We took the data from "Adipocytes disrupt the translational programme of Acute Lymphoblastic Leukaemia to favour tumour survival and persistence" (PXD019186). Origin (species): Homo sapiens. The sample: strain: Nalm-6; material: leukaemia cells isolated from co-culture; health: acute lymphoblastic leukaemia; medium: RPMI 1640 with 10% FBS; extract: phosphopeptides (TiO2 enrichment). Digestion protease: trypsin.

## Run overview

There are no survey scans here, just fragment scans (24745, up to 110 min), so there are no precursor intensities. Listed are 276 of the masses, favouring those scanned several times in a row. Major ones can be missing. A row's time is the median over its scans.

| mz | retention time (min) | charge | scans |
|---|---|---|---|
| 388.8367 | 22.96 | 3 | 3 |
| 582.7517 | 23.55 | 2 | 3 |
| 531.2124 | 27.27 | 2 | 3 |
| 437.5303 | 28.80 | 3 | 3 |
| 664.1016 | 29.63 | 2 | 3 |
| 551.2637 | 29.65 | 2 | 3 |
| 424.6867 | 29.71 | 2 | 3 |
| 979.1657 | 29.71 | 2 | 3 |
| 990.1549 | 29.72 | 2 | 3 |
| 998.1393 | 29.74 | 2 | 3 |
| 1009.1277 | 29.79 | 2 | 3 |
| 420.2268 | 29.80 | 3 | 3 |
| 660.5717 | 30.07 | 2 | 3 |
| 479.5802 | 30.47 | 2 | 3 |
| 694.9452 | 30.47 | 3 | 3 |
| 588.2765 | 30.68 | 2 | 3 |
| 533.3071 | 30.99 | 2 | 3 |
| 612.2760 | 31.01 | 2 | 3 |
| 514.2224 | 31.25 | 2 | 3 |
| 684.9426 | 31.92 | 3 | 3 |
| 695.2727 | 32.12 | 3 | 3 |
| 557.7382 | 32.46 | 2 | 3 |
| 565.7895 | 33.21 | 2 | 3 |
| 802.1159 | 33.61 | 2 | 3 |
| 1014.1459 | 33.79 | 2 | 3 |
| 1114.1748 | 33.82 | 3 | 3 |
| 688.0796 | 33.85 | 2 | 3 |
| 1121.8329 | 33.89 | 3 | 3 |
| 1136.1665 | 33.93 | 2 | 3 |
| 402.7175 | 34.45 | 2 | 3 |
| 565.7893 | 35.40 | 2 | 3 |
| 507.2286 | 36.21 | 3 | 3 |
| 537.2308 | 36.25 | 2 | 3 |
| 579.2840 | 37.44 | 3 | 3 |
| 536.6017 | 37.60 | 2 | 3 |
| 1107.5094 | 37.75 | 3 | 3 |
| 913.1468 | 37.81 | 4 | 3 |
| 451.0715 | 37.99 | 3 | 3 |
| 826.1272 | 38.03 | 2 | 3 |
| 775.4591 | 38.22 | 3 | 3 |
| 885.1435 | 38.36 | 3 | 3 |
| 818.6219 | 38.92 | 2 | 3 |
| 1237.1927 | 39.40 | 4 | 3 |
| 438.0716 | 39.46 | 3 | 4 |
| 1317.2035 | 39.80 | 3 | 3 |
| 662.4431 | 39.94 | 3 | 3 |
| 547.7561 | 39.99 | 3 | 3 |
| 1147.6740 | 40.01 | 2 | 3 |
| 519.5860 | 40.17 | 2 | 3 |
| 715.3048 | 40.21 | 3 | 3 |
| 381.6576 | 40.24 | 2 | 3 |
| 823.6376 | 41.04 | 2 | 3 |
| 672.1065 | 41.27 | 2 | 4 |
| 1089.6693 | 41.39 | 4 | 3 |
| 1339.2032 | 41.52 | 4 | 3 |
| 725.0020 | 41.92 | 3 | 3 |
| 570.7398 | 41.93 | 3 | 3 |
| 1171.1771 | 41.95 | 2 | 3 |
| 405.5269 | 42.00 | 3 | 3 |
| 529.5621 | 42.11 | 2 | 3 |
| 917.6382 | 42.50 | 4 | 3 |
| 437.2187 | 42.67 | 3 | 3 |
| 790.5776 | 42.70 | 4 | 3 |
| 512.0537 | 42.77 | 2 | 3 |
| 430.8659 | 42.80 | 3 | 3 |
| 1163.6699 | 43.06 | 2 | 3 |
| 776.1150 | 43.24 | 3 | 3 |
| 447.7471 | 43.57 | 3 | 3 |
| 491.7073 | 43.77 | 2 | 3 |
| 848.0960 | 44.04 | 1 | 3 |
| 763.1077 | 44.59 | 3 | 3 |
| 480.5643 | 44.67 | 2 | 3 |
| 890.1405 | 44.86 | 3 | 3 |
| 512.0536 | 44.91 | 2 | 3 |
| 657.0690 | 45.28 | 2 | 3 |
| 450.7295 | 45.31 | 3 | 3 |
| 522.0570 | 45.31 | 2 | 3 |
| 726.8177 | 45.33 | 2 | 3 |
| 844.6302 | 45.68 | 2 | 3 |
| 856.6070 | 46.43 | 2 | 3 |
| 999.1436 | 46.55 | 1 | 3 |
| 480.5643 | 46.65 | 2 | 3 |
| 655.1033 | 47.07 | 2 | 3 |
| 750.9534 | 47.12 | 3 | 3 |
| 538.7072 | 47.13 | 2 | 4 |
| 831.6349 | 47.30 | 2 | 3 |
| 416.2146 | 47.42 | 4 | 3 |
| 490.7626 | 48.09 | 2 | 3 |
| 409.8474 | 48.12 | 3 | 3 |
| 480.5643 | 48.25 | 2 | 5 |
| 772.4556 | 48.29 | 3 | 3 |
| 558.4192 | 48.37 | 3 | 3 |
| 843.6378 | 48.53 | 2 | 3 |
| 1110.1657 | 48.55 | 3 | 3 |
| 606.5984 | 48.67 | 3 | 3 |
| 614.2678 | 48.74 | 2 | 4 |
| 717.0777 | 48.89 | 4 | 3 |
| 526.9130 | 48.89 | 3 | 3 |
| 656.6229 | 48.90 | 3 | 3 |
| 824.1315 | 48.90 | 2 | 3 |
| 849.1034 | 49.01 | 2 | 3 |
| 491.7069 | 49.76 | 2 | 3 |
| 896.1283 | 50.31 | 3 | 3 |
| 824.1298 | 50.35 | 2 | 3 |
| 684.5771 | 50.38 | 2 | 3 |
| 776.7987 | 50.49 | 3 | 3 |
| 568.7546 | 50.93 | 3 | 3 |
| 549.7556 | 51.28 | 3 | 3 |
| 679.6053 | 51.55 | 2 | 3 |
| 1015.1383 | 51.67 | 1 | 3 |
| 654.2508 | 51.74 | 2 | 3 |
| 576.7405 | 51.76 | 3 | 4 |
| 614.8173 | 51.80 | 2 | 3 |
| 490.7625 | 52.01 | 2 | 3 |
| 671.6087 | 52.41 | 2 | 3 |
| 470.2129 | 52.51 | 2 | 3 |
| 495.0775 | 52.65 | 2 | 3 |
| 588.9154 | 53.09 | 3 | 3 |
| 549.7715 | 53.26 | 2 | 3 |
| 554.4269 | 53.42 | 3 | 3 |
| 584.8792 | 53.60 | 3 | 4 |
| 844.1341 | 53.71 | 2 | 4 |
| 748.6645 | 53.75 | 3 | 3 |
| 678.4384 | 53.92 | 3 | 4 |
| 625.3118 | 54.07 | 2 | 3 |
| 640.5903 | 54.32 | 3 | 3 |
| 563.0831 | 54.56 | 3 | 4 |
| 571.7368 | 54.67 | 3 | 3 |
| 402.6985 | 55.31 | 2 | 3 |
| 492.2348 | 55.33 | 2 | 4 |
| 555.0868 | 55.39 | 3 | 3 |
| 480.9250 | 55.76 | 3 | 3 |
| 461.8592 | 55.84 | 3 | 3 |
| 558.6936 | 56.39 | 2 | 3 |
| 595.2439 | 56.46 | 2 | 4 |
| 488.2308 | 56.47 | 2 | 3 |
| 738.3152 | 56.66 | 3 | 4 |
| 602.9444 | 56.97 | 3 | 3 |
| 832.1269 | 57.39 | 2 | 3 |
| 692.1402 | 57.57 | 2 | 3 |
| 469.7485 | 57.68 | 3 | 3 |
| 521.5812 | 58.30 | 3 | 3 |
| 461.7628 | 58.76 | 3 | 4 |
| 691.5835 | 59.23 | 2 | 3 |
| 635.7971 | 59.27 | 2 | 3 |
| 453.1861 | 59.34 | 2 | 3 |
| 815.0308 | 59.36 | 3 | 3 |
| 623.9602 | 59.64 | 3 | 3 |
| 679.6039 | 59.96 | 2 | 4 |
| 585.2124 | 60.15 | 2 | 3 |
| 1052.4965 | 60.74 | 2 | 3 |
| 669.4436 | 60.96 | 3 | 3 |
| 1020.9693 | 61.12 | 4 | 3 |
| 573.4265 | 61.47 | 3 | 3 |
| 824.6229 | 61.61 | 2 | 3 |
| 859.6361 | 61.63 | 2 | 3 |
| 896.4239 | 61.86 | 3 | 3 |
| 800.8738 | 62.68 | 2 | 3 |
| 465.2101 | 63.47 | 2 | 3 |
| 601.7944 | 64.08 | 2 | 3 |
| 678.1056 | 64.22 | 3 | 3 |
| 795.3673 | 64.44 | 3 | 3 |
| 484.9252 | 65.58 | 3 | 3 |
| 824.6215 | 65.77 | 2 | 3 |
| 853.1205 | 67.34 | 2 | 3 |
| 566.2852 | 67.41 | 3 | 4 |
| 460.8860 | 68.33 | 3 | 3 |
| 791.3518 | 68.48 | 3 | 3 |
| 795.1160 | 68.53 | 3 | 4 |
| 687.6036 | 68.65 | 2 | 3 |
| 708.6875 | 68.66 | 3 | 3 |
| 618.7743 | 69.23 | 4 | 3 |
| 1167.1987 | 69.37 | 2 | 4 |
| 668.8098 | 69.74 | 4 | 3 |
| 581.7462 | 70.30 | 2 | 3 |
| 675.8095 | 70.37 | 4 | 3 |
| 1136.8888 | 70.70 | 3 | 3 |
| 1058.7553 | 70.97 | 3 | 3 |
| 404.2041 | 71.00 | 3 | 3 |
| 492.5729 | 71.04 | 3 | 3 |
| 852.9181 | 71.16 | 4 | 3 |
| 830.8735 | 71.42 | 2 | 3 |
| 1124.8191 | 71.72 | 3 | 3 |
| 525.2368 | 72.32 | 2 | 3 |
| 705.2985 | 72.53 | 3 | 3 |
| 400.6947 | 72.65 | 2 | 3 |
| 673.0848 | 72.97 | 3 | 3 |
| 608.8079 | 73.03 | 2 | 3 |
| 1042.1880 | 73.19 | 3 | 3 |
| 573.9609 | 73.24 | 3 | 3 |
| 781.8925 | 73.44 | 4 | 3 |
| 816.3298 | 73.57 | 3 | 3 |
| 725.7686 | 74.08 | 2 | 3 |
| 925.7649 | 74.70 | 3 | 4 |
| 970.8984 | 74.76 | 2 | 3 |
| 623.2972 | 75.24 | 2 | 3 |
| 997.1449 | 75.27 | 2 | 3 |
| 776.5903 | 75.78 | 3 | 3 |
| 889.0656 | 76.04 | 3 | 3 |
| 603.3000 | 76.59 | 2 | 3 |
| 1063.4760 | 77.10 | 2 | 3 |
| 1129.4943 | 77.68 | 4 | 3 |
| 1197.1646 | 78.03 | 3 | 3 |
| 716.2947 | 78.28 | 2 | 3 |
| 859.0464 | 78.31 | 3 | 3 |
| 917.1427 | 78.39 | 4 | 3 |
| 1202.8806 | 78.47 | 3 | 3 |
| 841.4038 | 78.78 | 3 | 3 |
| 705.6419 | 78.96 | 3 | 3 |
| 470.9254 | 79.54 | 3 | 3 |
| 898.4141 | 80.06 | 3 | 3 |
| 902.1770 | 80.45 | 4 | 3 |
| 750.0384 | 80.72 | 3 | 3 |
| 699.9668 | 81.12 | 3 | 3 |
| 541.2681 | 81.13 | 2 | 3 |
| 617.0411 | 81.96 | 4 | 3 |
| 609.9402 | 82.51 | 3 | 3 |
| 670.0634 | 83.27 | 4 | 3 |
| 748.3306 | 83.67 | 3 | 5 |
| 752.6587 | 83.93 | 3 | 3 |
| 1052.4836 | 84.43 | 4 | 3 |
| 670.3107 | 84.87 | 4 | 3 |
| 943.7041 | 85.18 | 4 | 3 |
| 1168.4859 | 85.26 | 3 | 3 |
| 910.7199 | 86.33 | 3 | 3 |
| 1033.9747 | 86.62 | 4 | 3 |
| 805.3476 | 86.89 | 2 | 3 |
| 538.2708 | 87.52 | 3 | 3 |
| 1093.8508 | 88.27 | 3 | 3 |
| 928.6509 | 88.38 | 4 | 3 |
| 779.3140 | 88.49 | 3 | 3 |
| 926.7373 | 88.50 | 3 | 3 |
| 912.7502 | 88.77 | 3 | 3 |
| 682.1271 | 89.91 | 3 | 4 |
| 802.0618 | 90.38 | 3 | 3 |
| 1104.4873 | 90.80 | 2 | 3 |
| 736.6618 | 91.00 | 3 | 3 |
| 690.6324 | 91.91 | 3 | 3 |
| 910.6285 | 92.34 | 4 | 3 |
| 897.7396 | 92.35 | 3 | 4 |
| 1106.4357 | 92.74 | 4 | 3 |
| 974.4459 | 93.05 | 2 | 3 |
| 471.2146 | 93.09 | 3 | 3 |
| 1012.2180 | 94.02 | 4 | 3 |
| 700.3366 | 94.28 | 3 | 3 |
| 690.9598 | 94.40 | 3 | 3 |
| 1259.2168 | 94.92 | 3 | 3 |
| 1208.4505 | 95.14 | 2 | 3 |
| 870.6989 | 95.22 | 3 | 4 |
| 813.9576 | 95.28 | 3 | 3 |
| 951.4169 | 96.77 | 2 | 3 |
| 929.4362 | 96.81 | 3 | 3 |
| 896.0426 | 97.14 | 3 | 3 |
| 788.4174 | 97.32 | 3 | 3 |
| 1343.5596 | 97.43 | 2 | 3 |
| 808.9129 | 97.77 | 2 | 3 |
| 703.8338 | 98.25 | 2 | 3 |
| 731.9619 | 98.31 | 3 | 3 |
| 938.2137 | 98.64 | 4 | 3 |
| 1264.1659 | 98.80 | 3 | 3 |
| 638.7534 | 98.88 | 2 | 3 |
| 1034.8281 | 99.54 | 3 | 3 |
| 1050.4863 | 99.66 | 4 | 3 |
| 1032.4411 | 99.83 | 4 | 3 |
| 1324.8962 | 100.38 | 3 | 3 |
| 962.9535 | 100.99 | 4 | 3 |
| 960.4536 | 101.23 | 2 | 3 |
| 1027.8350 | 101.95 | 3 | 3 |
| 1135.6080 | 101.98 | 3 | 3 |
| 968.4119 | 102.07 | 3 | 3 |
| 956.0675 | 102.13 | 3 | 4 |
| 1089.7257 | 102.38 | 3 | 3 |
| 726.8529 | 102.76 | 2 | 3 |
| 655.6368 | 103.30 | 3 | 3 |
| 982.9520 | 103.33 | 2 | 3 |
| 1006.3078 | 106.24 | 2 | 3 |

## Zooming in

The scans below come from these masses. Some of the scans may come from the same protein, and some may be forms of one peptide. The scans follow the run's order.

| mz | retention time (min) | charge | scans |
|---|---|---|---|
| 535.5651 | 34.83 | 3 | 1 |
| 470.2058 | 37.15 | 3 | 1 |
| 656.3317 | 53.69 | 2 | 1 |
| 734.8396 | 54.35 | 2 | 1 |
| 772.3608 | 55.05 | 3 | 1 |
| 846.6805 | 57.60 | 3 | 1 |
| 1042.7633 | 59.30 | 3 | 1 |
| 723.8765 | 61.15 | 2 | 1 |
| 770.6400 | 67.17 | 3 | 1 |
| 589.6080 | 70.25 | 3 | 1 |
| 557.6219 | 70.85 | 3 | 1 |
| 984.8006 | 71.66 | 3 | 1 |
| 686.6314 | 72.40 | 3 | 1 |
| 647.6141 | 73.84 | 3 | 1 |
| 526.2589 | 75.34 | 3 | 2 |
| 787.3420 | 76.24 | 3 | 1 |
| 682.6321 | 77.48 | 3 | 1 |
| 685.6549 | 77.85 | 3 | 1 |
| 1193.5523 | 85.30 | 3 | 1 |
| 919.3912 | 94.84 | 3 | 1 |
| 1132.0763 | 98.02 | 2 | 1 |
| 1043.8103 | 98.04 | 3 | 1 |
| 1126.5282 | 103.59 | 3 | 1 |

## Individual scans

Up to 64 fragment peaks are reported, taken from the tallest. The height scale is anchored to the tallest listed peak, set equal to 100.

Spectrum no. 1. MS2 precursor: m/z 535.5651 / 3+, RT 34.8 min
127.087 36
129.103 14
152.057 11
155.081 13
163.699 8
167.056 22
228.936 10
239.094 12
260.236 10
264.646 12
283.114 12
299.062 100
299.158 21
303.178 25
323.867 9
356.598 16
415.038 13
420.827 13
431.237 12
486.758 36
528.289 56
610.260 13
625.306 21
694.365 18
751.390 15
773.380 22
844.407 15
First choice: GPGGSQGSQGPS[+79.9663]PQGAR
Match confidence: 90%
Marked peaks: a2 127.087; b2 155.081; y5++ 264.646; y6-H3PO4++ 299.158; y3 303.178; y4 431.237; y5 528.289; b8-H2O 610.260; y7-H3PO4 694.365; y8-H3PO4 751.390

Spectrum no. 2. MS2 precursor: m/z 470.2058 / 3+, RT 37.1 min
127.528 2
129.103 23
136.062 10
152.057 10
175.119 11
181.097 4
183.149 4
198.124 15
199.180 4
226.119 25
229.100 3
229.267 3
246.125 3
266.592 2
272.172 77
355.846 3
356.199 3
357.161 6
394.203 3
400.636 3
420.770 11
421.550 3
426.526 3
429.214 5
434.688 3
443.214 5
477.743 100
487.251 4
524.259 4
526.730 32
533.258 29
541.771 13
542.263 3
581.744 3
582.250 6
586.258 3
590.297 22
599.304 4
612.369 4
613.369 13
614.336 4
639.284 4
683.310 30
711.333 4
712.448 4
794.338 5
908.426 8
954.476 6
First choice: MPQPSSGRES[+79.9663]PR
Match confidence: 90%
Also possible: MPQPSS[+79.9663]GRESPR (5%)
Localization is not certain.
Marked peaks for the leading candidate: y1 175.119; PQ-CO internal 198.124; PQ internal 226.119; b2 229.100; y2 272.172; b3 357.161; y11+++ 426.526; y8-H3PO4++ 429.214; y7++ 434.688; y9-H3PO4++ 477.743; y9++ 526.730; y10-H3PO4++ 541.771; y10-NH3++ 582.250; y11-H3PO4++ 590.297; y11++ 639.284; y9-H3PO4 954.476

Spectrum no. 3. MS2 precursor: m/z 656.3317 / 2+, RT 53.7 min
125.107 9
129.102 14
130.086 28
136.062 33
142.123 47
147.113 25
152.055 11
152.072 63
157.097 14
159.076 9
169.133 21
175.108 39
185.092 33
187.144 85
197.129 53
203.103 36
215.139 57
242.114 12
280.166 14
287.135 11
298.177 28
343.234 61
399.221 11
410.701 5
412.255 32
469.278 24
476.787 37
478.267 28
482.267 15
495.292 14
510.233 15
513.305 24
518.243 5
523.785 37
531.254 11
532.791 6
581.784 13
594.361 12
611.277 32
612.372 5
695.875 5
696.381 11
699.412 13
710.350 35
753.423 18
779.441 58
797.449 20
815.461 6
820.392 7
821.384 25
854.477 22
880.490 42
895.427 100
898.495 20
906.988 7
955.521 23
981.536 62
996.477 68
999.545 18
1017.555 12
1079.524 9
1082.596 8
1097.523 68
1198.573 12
First choice: LTTTGQVTS[+79.9663]PVK
Match confidence: 99%
Marked peaks: y1-H2O 129.102; y1-NH3 130.086; y1 147.113; TG internal 159.076; TT-CO internal 175.108; TT-H2O internal 185.092; a2 187.144; b2-H2O 197.129; TT internal 203.103; b2 215.139; TGQ internal 287.135; b3-H2O 298.177; y3 343.234; b4-H2O 399.221; y7-H2O++ 410.701; y4-H3PO4 412.255; y4 510.233; y5-H3PO4 513.305; y5 611.277; y6-H3PO4 612.372; y6 710.350; y8-H3PO4 797.449; y7-H2O 820.392; y7-NH3 821.384; y8 895.427; y9-H3PO4 898.495; y9 996.477; y10-H3PO4 999.545; y10 1097.523; y11 1198.573

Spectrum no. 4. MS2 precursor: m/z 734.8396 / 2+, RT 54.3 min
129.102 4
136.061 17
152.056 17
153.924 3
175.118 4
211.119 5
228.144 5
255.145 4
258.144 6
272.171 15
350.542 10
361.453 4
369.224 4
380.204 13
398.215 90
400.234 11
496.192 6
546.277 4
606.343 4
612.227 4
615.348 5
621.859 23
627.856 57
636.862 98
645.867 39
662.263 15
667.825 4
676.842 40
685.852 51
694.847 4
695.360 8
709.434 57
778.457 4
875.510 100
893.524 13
First choice: ARST[+79.9663]PS[+79.9663]PVLQPR
Match confidence: 85%
Also possible: ARS[+79.9663]TPS[+79.9663]PVLQPR (15%)
Localization is not certain.
Marked peaks for the leading candidate: y1 175.118; b2-NH3 211.119; b2 228.144; y2-NH3 255.145; y2 272.171; b4-H3PO4 398.215; y3 400.234; b4 496.192; b6-H3PO4 662.263; p-H3PO4++ 685.852; y6 709.434; y7-H3PO4 778.457; y8-H3PO4 875.510

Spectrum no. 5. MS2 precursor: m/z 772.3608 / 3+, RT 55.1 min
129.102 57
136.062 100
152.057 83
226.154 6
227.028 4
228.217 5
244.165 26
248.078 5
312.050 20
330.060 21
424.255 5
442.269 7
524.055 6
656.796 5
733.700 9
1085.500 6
First choice: KFSGFSAKPNNSGEAPSS[+79.9663]PTPK
Match confidence: 30%
Also possible: KFSGFSAKPNNSGEAPS[+79.9663]SPTPK (15%); KFSGFSAKPNNSGEAPSSPT[+79.9663]PK (5%)
Localization is not certain.
Marked peaks for the leading candidate: y1-H2O 129.102; y2-H2O 226.154; y2 244.165; y4-H2O 424.255; y4 442.269; y21-NH3++ 1085.500

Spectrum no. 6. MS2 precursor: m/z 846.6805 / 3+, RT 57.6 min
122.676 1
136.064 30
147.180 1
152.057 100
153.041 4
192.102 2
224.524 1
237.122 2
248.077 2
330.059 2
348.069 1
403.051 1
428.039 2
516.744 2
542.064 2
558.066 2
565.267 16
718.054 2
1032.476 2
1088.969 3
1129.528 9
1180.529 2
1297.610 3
First choice: YTGEEDGAGGHS[+79.9663]PAPPQTEEC[+57.0215]LR
Match confidence: 50%
Also possible: YT[+79.9663]GEEDGAGGHSPAPPQTEEC[+57.0215]LR (5%)
Localization is not certain.
Marked peaks for the leading candidate: a2 237.122; y8++ 516.744; y9++ 565.267; y8 1032.476; y9 1129.528; y11 1297.610

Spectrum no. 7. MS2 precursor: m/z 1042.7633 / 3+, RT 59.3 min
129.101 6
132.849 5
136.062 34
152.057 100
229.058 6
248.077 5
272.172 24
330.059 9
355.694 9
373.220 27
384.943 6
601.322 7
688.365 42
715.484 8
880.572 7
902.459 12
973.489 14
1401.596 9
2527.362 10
First choice: unidentified

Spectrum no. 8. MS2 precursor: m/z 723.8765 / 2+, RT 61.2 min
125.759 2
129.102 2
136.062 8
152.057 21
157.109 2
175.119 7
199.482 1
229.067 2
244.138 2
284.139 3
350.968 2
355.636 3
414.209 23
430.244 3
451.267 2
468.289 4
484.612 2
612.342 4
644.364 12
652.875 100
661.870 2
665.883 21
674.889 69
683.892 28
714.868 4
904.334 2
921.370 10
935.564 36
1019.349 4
First choice: RSTS[+79.9663]PIIGSPPVR
Match confidence: 85%
Marked peaks: y1-H2O 157.109; y1 175.119; b2 244.138; b4-H3PO4 414.209; y4-NH3 451.267; y4 468.289; y6 612.342; p-H3PO4++ 674.889; p-H2O++ 714.868; y9 935.564

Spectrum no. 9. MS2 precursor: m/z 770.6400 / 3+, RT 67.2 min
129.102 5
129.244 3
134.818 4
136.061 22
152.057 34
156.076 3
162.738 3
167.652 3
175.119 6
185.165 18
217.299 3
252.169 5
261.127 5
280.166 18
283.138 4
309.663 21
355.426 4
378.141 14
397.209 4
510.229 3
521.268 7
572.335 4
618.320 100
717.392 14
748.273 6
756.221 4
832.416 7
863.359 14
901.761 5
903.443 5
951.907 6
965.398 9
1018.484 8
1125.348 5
First choice: VLS[+79.9663]DS[+79.9663]EDEEKDADVPGTSTR
Match confidence: 90%
Marked peaks: y1 175.119; a2 185.165; y6++ 309.663; b4-H3PO4 397.209; y5 521.268; y6 618.320; y7 717.392; b13-H3PO4++ 748.273; y8 832.416; y10 1018.484

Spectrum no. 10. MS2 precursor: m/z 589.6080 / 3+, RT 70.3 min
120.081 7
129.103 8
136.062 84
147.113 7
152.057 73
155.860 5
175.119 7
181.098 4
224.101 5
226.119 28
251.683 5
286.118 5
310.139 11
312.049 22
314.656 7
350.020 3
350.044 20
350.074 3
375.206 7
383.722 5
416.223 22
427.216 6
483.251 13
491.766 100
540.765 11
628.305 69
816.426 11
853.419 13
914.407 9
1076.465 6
First choice: KTQS[+79.9663]FEIPQPDSGPR
Match confidence: 50%
Also possible: KT[+79.9663]QSFEIPQPDSGPR (40%)
Localization is not certain.
Marked peaks for the leading candidate: imm. F 120.081; y1 175.119; y6++ 314.656; y4 416.223; y8++ 427.216; y6 628.305; b7-H3PO4 816.426; y8 853.419; b7 914.407

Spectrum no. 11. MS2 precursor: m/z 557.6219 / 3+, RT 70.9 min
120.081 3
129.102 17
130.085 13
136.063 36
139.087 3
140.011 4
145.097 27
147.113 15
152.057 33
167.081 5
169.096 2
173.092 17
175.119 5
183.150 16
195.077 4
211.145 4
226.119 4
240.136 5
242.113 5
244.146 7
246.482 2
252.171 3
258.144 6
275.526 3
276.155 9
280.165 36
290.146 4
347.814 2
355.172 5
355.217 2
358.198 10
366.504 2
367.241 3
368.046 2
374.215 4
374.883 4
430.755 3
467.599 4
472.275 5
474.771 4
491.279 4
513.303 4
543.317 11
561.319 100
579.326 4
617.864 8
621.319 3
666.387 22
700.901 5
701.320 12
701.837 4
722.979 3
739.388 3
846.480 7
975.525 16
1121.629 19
First choice: TAS[+79.9663]PLPLRPDAPVEK
Match confidence: 99%
Marked peaks: y1-H2O 129.102; y1-NH3 130.085; a2 145.097; y1 147.113; AP internal 169.096; b2 173.092; PL-CO internal 183.150; PL internal 211.145; b3-H3PO4 242.113; y2-H2O 258.144; y2 276.155; y3-NH3 358.198; y4 472.275; y5 543.317; y10++ 561.319; PLRPD internal 579.326; y11++ 617.864; y12++ 666.387; y13-H3PO4++ 700.901; y10 1121.629

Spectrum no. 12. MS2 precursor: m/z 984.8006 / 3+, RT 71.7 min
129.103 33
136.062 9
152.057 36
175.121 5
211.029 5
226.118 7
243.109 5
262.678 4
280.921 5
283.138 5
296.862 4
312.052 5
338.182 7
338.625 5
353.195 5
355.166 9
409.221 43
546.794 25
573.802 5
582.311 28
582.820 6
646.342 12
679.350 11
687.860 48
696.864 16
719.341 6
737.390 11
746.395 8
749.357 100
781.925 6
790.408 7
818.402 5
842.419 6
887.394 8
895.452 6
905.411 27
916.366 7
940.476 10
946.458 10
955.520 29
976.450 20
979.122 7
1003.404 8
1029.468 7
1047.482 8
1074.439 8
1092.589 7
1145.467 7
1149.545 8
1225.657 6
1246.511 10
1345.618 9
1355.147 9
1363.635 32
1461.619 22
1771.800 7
First choice: KNQTALDALHAQTVSQTAASS[+79.9663]PQDAYR
Match confidence: 95%
Marked peaks: y1 175.121; b2-NH3 226.118; NQ internal 243.109; y2 338.182; b3-H2O 353.195; y3 409.221; b10++ 546.794; b11-NH3++ 573.802; b11++ 582.311; b12++ 646.342; b13-H2O++ 687.860; b13++ 696.864; b14-H2O++ 737.390; b14++ 746.395; y6 749.357; b17-H2O++ 895.452; y8-H3PO4 905.411; y7 916.366; b9 955.520; y9-H3PO4 976.450; p-NH3+++ 979.122; y8 1003.404; y10-H3PO4 1047.482; y9 1074.439; b10 1092.589; y10 1145.467; y11 1246.511; y13-H3PO4 1363.635; y13 1461.619; y16-H2O 1771.800

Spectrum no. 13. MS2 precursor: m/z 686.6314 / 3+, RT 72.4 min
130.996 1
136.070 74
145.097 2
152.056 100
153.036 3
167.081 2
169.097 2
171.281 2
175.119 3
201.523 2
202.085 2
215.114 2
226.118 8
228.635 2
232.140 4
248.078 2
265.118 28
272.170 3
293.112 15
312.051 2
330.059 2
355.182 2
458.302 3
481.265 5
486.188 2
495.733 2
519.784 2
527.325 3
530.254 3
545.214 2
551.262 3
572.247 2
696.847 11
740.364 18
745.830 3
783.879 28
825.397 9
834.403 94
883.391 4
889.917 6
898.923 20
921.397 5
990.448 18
First choice: YETSSTSAGDRYDS[+79.9663]LLGR
Match confidence: 98%
Marked peaks: y1 175.119; y2-NH3 215.114; y2 232.140; a2 265.118; b2 293.112; y4 458.302; y8-H3PO4++ 481.265; y5-H3PO4 527.325; y8++ 530.254; y13-H3PO4++ 696.847; y14-H3PO4++ 740.364; y13++ 745.830; y15-H3PO4++ 783.879; y16-H3PO4++ 834.403; y16++ 883.391; y17-H3PO4++ 898.923

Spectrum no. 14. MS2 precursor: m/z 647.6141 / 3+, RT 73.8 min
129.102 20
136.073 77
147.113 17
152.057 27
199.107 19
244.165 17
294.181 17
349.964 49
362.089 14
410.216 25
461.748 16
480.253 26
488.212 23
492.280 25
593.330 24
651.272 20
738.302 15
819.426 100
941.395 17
First choice: RMS[+79.9663]MYSQGTPETPTFK
Match confidence: 95%
Marked peaks: y1-H2O 129.102; y1 147.113; TP internal 199.107; y2 294.181; y7++ 410.216; b4-H3PO4 488.212; y4 492.280; y5 593.330; b5-H3PO4 651.272; b6-H3PO4 738.302; y7 819.426

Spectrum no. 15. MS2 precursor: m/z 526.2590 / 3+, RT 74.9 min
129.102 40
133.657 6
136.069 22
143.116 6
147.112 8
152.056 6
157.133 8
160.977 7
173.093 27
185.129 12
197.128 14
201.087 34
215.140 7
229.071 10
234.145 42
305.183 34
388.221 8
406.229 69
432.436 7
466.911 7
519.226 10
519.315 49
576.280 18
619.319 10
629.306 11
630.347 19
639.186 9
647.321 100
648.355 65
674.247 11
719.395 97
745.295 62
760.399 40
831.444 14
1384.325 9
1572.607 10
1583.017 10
First choice: KTGS[+79.9663]YGALAEITASK
Match confidence: 65%
Also possible: KT[+79.9663]GSYGALAEITASK (30%)
Localization is not certain.
Marked peaks for the leading candidate: y1-H2O 129.102; y1 147.112; AL-CO internal 157.133; TA internal 173.093; AL internal 185.129; IT-H2O internal 197.128; AE internal 201.087; IT internal 215.140; y2 234.145; y3 305.183; y4-H2O 388.221; y4 406.229; y5 519.315; b6-H3PO4 576.280; y6-H2O 630.347; b7-H3PO4 647.321; y6 648.355; b6 674.247; y7 719.395; b7 745.295; b8-H3PO4 760.399; b9-H3PO4 831.444

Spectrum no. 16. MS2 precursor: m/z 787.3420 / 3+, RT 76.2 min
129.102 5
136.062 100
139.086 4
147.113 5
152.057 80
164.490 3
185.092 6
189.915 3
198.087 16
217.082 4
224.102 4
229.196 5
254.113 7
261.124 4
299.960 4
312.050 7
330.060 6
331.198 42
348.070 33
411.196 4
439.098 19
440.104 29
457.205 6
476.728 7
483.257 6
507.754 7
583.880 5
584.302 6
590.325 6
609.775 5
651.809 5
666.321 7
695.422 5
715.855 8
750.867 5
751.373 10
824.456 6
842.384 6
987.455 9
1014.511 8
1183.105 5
First choice: SPSTTYLHT[+79.9663]PT[+79.9663]PSEDAAIPSK
Match confidence: 15%
Also possible: SPS[+79.9663]TTYLHTPT[+79.9663]PSEDAAIPSK (5%); SPS[+79.9663]TTYLHT[+79.9663]PTPSEDAAIPSK (5%)
Localization is not certain.
Marked peaks for the leading candidate: y1-H2O 129.102; y1 147.113; b2 185.092; b3-H2O 254.113; y3 331.198; y10++ 507.754; y10 1014.511

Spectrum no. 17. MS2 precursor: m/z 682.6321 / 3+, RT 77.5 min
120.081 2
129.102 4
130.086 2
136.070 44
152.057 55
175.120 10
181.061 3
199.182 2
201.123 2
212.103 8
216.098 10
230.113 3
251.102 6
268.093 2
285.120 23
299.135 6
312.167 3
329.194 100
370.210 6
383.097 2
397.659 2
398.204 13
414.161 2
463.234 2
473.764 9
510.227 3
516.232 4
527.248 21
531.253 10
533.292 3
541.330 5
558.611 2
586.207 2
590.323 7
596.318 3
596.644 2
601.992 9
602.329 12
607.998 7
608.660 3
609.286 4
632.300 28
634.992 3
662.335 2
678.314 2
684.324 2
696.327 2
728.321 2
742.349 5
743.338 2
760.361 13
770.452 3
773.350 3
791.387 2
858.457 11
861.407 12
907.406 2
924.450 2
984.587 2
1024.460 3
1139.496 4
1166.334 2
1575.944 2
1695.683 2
First choice: SQS[+79.9663]LPNSLDYTQTSDPGR
Match confidence: 95%
Marked peaks: y1 175.120; SL internal 201.123; PN internal 212.103; b2 216.098; TQ internal 230.113; b3-H3PO4 285.120; PNS internal 299.135; y3-NH3 312.167; y3 329.194; b3 383.097; b4-H3PO4 398.204; PNSLD internal 527.248; y5 531.253; y6 632.300; b7-H3PO4 696.327; y7-H2O 742.349; y7-NH3 743.338; y7 760.361; y8 861.407; b9-H3PO4 924.450; y9 1024.460; y10 1139.496

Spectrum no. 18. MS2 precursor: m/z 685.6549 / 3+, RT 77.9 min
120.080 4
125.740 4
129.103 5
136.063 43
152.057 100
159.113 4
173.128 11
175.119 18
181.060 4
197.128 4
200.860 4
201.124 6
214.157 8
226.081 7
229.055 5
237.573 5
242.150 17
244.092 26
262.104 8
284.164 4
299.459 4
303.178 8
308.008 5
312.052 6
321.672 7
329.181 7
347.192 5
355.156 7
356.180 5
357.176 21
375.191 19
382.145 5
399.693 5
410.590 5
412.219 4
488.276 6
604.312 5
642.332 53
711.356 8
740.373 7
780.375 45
First choice: SSSLIQLTSQNSS[+79.9663]PNQQR
Match confidence: 85%
Marked peaks: y1 175.119; b3-H2O 244.092; b3 262.104; y2 303.178; y5++ 321.672; a4 347.192; y6-H3PO4++ 356.180; b4-H2O 357.176; b4 375.191; y7-H3PO4++ 399.693; b5 488.276; y5 642.332; y6-H3PO4 711.356

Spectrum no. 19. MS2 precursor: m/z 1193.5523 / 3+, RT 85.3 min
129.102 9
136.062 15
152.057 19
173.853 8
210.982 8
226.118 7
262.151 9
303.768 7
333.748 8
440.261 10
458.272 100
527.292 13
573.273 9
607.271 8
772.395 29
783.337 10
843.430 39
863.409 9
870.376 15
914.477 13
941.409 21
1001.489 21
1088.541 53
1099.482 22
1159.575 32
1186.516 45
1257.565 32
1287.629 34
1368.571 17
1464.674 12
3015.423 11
First choice: INKTS[+79.9663]PVTASDPAGPSYAAATLQASSAASSAS[+79.9663]PVSR
Match confidence: 45%
Also possible: INKTSPVTAS[+79.9663]DPAGPSYAAATLQASSAASSAS[+79.9663]PVSR (15%); INKTSPVTASDPAGPSY[+79.9663]AAATLQASSAASSAS[+79.9663]PVSR (5%); INKT[+79.9663]SPVTASDPAGPSYAAATLQASSAASSAS[+79.9663]PVSR (5%)
Localization is not certain.
Marked peaks for the leading candidate: PAG internal 226.118; y2 262.151; y4-H2O 440.261; y4 458.272; y5-H3PO4 527.292; y8-H3PO4 772.395; y7 783.337; y9-H3PO4 843.430; y8 870.376; y10-H3PO4 914.477; y9 941.409; y12-H3PO4 1088.541; y11 1099.482; y13-H3PO4 1159.575; y12 1186.516; y13 1257.565; y14-H3PO4 1287.629; y14-NH3 1368.571

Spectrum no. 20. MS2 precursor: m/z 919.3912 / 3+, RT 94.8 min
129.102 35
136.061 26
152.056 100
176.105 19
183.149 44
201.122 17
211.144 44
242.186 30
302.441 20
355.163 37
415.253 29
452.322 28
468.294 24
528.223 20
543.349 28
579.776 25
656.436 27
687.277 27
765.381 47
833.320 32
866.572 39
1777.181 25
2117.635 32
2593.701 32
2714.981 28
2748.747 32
First choice: SKDEEEDEESDDADDT[+79.9663]PILKPVSL
Match confidence: 40%
Also possible: SKDEEEDEES[+79.9663]DDADDTPILKPVSL (20%)
Localization is not certain.
Marked peaks for the leading candidate: y2-H2O 201.122; y4 415.253; PILK internal 452.322; y5 543.349; y6 656.436; b7 833.320; y8 866.572

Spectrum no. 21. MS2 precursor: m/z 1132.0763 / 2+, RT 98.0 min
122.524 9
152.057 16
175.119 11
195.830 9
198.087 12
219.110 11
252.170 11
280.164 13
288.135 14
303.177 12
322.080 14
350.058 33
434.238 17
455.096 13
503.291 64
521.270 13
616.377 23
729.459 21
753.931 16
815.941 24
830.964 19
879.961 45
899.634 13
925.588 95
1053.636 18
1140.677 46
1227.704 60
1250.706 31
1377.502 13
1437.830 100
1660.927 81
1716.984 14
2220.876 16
First choice: FAQSAPGS[+79.9663]PLSSQPVLITVQR
Match confidence: 99%
Marked peaks: y1 175.119; b2 219.110; y2 303.177; PGS[+79.9663] internal 322.080; y4 503.291; y5 616.377; y6 729.459; y14-H3PO4++ 753.931; y16-H3PO4++ 830.964; y16++ 879.961; y8 925.588; y9 1053.636; y10 1140.677; y11 1227.704; y13 1437.830; y16-H3PO4 1660.927

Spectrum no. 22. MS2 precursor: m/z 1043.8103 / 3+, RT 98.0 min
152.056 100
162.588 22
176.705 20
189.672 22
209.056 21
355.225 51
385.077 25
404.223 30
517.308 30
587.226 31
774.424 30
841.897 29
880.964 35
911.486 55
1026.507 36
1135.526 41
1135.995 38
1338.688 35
First choice: ETDTSALAAGSSQEVTY[+79.9663]AQLDHWALTQR
Match confidence: 35%
Also possible: ETDTSALAAGSSQEVT[+79.9663]YAQLDHWALTQR (20%); ETDTSALAAGSS[+79.9663]QEVTYAQLDHWALTQR (15%); ETDTSALAAGS[+79.9663]SQEVTYAQLDHWALTQR (10%)
Localization is not certain.
Marked peaks for the leading candidate: y3 404.223; y4 517.308; b6-H2O 587.226; y6 774.424; y13++ 841.897; y7 911.486; y8 1026.507; y19++ 1135.526; y11 1338.688

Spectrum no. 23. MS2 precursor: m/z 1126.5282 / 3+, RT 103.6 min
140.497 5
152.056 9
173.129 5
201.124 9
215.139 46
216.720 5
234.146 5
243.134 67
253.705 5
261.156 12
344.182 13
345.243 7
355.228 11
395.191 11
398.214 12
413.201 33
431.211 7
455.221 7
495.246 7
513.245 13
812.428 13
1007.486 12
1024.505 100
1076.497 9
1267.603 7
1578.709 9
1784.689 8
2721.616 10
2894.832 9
First choice: IETSIGQSTVIIDLTEDS[+79.9663]NEQPDSLVDHNK
Match confidence: 30%
Also possible: IETSIGQS[+79.9663]TVIIDLTEDSNEQPDSLVDHNK (25%); IETSIGQSTVIIDLT[+79.9663]EDSNEQPDSLVDHNK (15%); IETSIGQST[+79.9663]VIIDLTEDSNEQPDSLVDHNK (15%)
Localization is not certain.
Marked peaks for the leading candidate: SI-CO internal 173.129; SI internal 201.124; a2 215.139; b2 243.134; y2 261.156; b3 344.182; y3 398.214; b4-H2O 413.201; b4 431.211; y8-H2O++ 455.221; y4 513.245; y7 812.428; y9-NH3 1007.486; y9 1024.505

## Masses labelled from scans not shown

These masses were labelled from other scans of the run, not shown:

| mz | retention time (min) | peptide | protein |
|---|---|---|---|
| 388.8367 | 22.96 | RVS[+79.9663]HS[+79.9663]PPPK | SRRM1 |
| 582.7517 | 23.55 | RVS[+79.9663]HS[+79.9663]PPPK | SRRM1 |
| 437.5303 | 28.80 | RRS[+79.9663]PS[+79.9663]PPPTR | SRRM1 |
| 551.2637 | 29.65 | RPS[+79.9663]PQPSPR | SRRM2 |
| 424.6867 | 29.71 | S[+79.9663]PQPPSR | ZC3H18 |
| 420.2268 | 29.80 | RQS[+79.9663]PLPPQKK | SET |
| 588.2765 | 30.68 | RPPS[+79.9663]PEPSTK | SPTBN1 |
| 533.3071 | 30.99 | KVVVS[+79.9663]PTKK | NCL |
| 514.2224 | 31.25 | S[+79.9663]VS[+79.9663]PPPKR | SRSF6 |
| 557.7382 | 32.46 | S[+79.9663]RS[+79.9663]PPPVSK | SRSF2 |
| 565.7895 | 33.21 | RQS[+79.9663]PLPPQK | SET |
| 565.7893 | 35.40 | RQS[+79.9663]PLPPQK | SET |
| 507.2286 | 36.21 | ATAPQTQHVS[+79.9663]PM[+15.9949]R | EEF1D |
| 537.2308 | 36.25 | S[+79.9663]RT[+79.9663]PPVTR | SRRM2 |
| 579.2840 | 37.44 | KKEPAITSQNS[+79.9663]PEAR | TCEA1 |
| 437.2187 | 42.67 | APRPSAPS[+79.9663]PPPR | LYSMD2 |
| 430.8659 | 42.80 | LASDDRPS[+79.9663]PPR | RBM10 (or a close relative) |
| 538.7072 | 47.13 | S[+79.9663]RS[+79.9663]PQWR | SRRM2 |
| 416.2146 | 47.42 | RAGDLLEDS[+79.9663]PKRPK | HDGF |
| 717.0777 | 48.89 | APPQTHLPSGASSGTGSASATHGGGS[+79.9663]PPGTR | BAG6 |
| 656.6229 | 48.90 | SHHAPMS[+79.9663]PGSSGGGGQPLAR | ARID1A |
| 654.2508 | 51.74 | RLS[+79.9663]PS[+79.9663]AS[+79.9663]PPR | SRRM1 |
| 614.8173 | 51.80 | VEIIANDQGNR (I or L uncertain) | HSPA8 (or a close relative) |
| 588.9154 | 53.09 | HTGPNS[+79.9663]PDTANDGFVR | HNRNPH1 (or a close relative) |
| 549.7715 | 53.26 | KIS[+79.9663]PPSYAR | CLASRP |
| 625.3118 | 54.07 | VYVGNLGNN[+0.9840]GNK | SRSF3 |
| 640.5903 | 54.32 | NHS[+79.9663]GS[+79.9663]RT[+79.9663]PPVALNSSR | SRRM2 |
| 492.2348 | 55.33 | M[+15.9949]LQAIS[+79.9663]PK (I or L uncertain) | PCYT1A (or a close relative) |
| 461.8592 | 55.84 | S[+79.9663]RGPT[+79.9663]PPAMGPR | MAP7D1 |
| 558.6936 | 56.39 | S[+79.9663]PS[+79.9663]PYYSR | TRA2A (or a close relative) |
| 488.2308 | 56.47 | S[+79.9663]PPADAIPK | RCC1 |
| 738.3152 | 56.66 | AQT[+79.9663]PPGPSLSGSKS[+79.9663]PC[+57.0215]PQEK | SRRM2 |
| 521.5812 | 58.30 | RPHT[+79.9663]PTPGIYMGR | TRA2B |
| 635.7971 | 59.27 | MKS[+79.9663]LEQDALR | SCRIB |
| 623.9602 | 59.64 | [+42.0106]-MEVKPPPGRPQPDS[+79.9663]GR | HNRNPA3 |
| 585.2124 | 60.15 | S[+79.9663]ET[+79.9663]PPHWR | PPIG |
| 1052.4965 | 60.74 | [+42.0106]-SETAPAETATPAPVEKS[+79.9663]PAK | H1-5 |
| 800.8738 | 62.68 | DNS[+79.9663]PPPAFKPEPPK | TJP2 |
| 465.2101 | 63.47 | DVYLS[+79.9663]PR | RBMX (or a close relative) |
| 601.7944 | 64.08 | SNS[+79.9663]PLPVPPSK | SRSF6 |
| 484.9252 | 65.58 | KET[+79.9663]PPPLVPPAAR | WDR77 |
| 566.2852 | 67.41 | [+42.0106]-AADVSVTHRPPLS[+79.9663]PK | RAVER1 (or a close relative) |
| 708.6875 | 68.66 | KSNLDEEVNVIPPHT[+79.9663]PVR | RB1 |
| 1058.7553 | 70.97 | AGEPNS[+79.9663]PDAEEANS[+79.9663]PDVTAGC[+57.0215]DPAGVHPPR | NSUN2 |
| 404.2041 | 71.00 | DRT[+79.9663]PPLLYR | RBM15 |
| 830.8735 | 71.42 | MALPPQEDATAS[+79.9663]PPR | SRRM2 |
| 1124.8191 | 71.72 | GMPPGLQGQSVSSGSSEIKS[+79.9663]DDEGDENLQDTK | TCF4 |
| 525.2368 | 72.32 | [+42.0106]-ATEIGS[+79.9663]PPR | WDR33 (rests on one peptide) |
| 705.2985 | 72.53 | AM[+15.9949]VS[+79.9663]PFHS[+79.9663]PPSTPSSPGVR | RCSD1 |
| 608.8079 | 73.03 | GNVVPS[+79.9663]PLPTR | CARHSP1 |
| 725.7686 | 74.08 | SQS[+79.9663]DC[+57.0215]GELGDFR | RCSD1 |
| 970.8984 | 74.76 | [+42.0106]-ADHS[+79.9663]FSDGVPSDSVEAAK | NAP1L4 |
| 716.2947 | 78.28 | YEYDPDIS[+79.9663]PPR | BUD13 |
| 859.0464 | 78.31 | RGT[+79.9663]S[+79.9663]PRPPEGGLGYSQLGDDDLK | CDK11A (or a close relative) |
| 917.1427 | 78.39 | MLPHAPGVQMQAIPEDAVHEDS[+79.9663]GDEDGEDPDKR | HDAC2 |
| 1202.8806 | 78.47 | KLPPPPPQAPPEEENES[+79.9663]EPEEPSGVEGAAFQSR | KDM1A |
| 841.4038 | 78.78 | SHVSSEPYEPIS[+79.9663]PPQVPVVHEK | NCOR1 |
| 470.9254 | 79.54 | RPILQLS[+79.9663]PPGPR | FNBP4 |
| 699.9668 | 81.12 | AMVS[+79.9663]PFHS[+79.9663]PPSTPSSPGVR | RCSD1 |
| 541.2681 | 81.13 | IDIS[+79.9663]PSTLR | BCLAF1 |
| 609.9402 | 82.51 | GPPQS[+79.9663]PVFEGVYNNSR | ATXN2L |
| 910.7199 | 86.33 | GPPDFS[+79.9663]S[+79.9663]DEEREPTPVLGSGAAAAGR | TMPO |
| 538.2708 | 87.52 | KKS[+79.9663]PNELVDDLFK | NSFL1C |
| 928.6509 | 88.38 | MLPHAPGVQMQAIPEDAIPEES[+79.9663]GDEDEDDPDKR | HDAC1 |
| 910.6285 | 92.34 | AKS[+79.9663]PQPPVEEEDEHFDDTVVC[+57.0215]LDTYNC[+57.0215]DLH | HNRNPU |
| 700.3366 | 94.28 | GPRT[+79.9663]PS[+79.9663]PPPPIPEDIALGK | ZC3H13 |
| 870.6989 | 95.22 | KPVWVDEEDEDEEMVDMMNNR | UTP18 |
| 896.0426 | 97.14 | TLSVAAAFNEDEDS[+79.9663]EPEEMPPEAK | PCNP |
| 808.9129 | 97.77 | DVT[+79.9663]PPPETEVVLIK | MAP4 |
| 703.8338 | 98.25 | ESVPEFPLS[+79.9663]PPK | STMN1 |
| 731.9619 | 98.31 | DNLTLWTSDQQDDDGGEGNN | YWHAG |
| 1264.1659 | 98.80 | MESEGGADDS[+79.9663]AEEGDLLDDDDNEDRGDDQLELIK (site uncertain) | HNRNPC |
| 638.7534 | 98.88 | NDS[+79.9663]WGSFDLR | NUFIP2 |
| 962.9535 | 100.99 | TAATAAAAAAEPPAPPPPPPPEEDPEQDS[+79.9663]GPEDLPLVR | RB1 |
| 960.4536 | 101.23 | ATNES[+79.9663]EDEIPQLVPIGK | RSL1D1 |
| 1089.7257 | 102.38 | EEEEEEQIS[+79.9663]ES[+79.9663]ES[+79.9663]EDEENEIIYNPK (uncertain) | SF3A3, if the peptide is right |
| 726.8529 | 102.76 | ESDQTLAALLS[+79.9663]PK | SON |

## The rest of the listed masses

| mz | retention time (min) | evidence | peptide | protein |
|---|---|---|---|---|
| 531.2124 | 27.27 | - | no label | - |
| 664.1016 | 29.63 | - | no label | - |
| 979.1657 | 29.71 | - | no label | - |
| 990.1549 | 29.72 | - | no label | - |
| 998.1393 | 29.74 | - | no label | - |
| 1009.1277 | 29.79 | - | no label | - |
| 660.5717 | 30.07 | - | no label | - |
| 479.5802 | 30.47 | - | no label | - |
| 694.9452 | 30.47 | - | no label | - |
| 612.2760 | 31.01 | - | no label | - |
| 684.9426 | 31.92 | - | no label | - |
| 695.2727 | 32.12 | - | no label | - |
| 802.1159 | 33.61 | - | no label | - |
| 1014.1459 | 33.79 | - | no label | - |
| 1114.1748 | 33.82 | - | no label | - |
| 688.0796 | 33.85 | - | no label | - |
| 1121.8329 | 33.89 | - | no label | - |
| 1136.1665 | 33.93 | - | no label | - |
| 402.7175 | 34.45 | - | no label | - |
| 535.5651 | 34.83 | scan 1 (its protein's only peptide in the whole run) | GPGGSQGSQGPS[+79.9663]PQGAR | NSMCE3 (rests on one peptide) |
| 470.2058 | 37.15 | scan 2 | MPQPSSGRES[+79.9663]PR (site uncertain) | NDUFV3 (or a close relative) |
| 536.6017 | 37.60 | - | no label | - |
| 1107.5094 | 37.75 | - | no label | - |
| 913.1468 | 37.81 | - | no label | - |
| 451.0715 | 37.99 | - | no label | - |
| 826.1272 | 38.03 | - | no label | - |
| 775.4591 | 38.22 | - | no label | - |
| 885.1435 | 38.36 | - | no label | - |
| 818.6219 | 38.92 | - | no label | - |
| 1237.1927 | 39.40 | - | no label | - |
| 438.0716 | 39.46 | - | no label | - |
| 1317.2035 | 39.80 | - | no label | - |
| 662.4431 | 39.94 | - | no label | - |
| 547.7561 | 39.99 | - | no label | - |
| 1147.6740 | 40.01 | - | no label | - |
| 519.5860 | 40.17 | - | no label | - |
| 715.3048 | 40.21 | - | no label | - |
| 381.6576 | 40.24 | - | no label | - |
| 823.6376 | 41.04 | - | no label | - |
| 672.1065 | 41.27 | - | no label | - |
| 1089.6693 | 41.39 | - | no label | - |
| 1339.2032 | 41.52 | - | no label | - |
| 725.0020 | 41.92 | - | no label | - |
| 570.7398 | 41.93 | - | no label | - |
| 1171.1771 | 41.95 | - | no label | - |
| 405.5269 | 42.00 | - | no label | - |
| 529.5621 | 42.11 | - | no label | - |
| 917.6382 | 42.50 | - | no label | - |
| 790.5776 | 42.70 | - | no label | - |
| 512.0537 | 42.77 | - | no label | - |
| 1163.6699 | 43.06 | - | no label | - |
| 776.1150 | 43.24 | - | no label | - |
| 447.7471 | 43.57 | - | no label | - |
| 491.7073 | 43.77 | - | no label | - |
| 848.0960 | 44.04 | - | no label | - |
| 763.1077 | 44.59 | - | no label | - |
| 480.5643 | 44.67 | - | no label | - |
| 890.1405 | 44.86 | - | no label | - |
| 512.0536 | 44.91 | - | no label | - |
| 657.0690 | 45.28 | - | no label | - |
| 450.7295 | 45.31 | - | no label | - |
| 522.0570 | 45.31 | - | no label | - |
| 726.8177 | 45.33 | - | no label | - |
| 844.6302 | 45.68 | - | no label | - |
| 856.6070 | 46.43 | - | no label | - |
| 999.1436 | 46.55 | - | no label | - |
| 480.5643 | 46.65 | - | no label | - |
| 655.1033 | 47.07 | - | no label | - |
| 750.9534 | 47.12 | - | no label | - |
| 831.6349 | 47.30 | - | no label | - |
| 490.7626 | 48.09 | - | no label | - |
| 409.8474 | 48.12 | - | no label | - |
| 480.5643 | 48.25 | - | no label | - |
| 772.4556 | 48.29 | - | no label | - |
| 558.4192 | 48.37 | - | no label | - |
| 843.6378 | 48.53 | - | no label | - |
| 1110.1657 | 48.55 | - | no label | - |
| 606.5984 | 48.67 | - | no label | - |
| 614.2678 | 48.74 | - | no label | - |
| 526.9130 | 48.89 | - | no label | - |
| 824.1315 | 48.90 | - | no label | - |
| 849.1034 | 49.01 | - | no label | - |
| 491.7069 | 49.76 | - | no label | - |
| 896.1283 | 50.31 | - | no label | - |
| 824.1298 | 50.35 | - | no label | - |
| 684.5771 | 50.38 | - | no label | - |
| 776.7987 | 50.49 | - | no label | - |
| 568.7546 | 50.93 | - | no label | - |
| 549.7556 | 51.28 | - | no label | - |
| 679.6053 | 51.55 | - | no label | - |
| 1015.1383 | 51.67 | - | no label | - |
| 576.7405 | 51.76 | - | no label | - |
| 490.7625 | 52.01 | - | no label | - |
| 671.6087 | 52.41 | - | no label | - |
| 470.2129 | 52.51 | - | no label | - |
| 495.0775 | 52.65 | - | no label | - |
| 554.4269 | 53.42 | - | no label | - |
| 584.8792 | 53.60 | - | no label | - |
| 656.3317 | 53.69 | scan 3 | LTTTGQVTS[+79.9663]PVK | LIG3 |
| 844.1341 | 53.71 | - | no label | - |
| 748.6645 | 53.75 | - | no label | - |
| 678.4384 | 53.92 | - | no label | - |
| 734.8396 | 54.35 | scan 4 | ARST[+79.9663]PS[+79.9663]PVLQPR (site uncertain) | DOT1L |
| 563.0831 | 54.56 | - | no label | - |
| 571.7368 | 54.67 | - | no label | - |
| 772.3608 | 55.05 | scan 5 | KFSGFSAKPNNSGEAPSS[+79.9663]PTPK (only a guess) | LIG3, if the peptide is right |
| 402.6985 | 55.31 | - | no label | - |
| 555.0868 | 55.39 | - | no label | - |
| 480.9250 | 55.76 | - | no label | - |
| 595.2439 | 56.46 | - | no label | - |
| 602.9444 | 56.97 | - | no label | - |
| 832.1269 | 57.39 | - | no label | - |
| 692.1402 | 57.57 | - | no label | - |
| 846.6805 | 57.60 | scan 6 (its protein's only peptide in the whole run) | YTGEEDGAGGHS[+79.9663]PAPPQTEEC[+57.0215]LR (uncertain) | RECQL5, if the peptide is right (rests on one peptide) |
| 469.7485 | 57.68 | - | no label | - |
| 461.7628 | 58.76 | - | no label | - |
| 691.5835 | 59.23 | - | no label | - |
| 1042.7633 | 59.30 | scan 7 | no label | - |
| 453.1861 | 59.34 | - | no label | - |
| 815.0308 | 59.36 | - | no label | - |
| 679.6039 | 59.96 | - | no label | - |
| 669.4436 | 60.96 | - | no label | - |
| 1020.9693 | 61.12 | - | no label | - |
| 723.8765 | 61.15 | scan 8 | RSTS[+79.9663]PIIGSPPVR | PATL1 |
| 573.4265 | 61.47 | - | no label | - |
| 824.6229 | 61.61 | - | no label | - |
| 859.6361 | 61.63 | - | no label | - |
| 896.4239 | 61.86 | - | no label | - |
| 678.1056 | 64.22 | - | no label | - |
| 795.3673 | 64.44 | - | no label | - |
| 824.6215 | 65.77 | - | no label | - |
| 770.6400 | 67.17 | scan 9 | VLS[+79.9663]DS[+79.9663]EDEEKDADVPGTSTR | PHIP |
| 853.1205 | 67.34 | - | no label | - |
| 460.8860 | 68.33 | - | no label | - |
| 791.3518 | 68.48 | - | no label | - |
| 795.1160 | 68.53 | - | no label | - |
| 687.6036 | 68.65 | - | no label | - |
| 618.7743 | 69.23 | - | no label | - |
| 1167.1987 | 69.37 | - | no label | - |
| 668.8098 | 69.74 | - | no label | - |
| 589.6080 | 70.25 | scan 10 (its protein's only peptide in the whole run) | KTQS[+79.9663]FEIPQPDSGPR (site uncertain) | PLEKHG4B (rests on one peptide) |
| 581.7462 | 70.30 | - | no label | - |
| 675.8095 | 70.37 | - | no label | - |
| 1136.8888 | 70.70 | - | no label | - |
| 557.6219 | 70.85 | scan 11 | TAS[+79.9663]PLPLRPDAPVEK | CHD8 |
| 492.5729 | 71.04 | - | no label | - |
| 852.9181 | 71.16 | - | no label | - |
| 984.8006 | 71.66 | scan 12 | KNQTALDALHAQTVSQTAASS[+79.9663]PQDAYR | DOT1L |
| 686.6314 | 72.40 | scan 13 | YETSSTSAGDRYDS[+79.9663]LLGR | PPP1R12A |
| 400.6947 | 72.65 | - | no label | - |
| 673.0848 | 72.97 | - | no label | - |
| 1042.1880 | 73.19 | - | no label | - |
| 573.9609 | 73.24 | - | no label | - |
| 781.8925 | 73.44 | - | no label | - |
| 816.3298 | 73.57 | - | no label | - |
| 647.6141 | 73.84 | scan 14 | RMS[+79.9663]MYSQGTPETPTFK | RIPOR2 |
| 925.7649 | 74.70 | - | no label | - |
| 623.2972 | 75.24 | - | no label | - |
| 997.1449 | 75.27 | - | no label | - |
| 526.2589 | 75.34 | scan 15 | KTGS[+79.9663]YGALAEITASK (site uncertain) | PPP1R12A |
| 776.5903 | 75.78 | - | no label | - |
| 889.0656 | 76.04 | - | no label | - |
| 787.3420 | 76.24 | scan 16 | SPSTTYLHT[+79.9663]PT[+79.9663]PSEDAAIPSK (only a guess) | CHAF1A, if the peptide is right |
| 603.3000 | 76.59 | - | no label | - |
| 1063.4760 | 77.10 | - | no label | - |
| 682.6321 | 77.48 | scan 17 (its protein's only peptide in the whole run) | SQS[+79.9663]LPNSLDYTQTSDPGR | RMDN3 (rests on one peptide) |
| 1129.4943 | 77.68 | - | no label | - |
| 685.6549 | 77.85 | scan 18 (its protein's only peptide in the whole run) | SSSLIQLTSQNSS[+79.9663]PNQQR | CPSF4 (rests on one peptide) |
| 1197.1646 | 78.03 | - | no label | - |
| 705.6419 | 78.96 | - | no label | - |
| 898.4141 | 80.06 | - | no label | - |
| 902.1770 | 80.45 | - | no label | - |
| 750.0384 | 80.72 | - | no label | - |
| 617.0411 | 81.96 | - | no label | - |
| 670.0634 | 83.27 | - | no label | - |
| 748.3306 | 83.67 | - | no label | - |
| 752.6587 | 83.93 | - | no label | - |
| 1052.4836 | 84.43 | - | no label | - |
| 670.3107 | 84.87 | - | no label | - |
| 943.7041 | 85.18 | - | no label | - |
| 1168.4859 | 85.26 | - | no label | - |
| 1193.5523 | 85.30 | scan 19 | INKTS[+79.9663]PVTASDPAGPSYAAATLQASSAASSAS[+79.9663]PVSR (only a guess) | XRCC1, if the peptide is right |
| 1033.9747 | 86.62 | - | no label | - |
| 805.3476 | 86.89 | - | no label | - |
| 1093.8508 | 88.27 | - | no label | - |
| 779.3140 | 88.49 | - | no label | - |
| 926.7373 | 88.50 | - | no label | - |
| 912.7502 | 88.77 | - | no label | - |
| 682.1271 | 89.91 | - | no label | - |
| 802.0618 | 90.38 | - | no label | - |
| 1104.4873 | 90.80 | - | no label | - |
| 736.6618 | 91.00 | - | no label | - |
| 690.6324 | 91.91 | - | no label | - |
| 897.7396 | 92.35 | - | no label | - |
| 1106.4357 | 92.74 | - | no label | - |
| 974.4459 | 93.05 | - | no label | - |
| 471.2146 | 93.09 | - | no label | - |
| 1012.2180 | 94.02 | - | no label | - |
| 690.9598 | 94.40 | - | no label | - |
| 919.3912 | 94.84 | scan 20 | SKDEEEDEESDDADDT[+79.9663]PILKPVSL (only a guess) | KAT6A, if the peptide is right |
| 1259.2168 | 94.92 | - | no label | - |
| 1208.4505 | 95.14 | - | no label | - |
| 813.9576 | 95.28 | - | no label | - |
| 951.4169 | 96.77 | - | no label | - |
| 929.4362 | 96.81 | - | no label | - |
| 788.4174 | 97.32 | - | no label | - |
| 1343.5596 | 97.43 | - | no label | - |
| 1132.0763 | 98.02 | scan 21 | FAQSAPGS[+79.9663]PLSSQPVLITVQR | FOXK2 |
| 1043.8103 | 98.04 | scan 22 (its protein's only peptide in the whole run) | ETDTSALAAGSSQEVTY[+79.9663]AQLDHWALTQR (site uncertain) | LAIR1 (rests on one peptide) |
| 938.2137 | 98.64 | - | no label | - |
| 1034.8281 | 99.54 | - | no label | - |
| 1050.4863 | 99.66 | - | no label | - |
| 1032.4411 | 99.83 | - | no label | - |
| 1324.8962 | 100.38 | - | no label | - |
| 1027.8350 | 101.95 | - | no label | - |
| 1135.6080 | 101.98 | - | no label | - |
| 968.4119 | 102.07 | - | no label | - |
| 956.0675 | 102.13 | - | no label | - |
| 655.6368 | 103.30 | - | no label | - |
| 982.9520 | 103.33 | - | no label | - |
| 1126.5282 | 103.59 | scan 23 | IETSIGQSTVIIDLTEDS[+79.9663]NEQPDSLVDHNK (site uncertain) | CHAF1A |
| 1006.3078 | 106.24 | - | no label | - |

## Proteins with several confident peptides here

- Scans 4 and 12: 2 peptides of Histone-lysine N-methyltransferase, H3 lysine-79 specific (DOT1L, Q8TEK3). These scans cover residues 428-454 and 897-908 of its 1537 residues.
- Scans 13 and 15: 2 peptides of Protein phosphatase 1 regulatory subunit 12A (PPP1R12A, O14974). These scans cover residues 442-456 and 890-907 of its 1030 residues.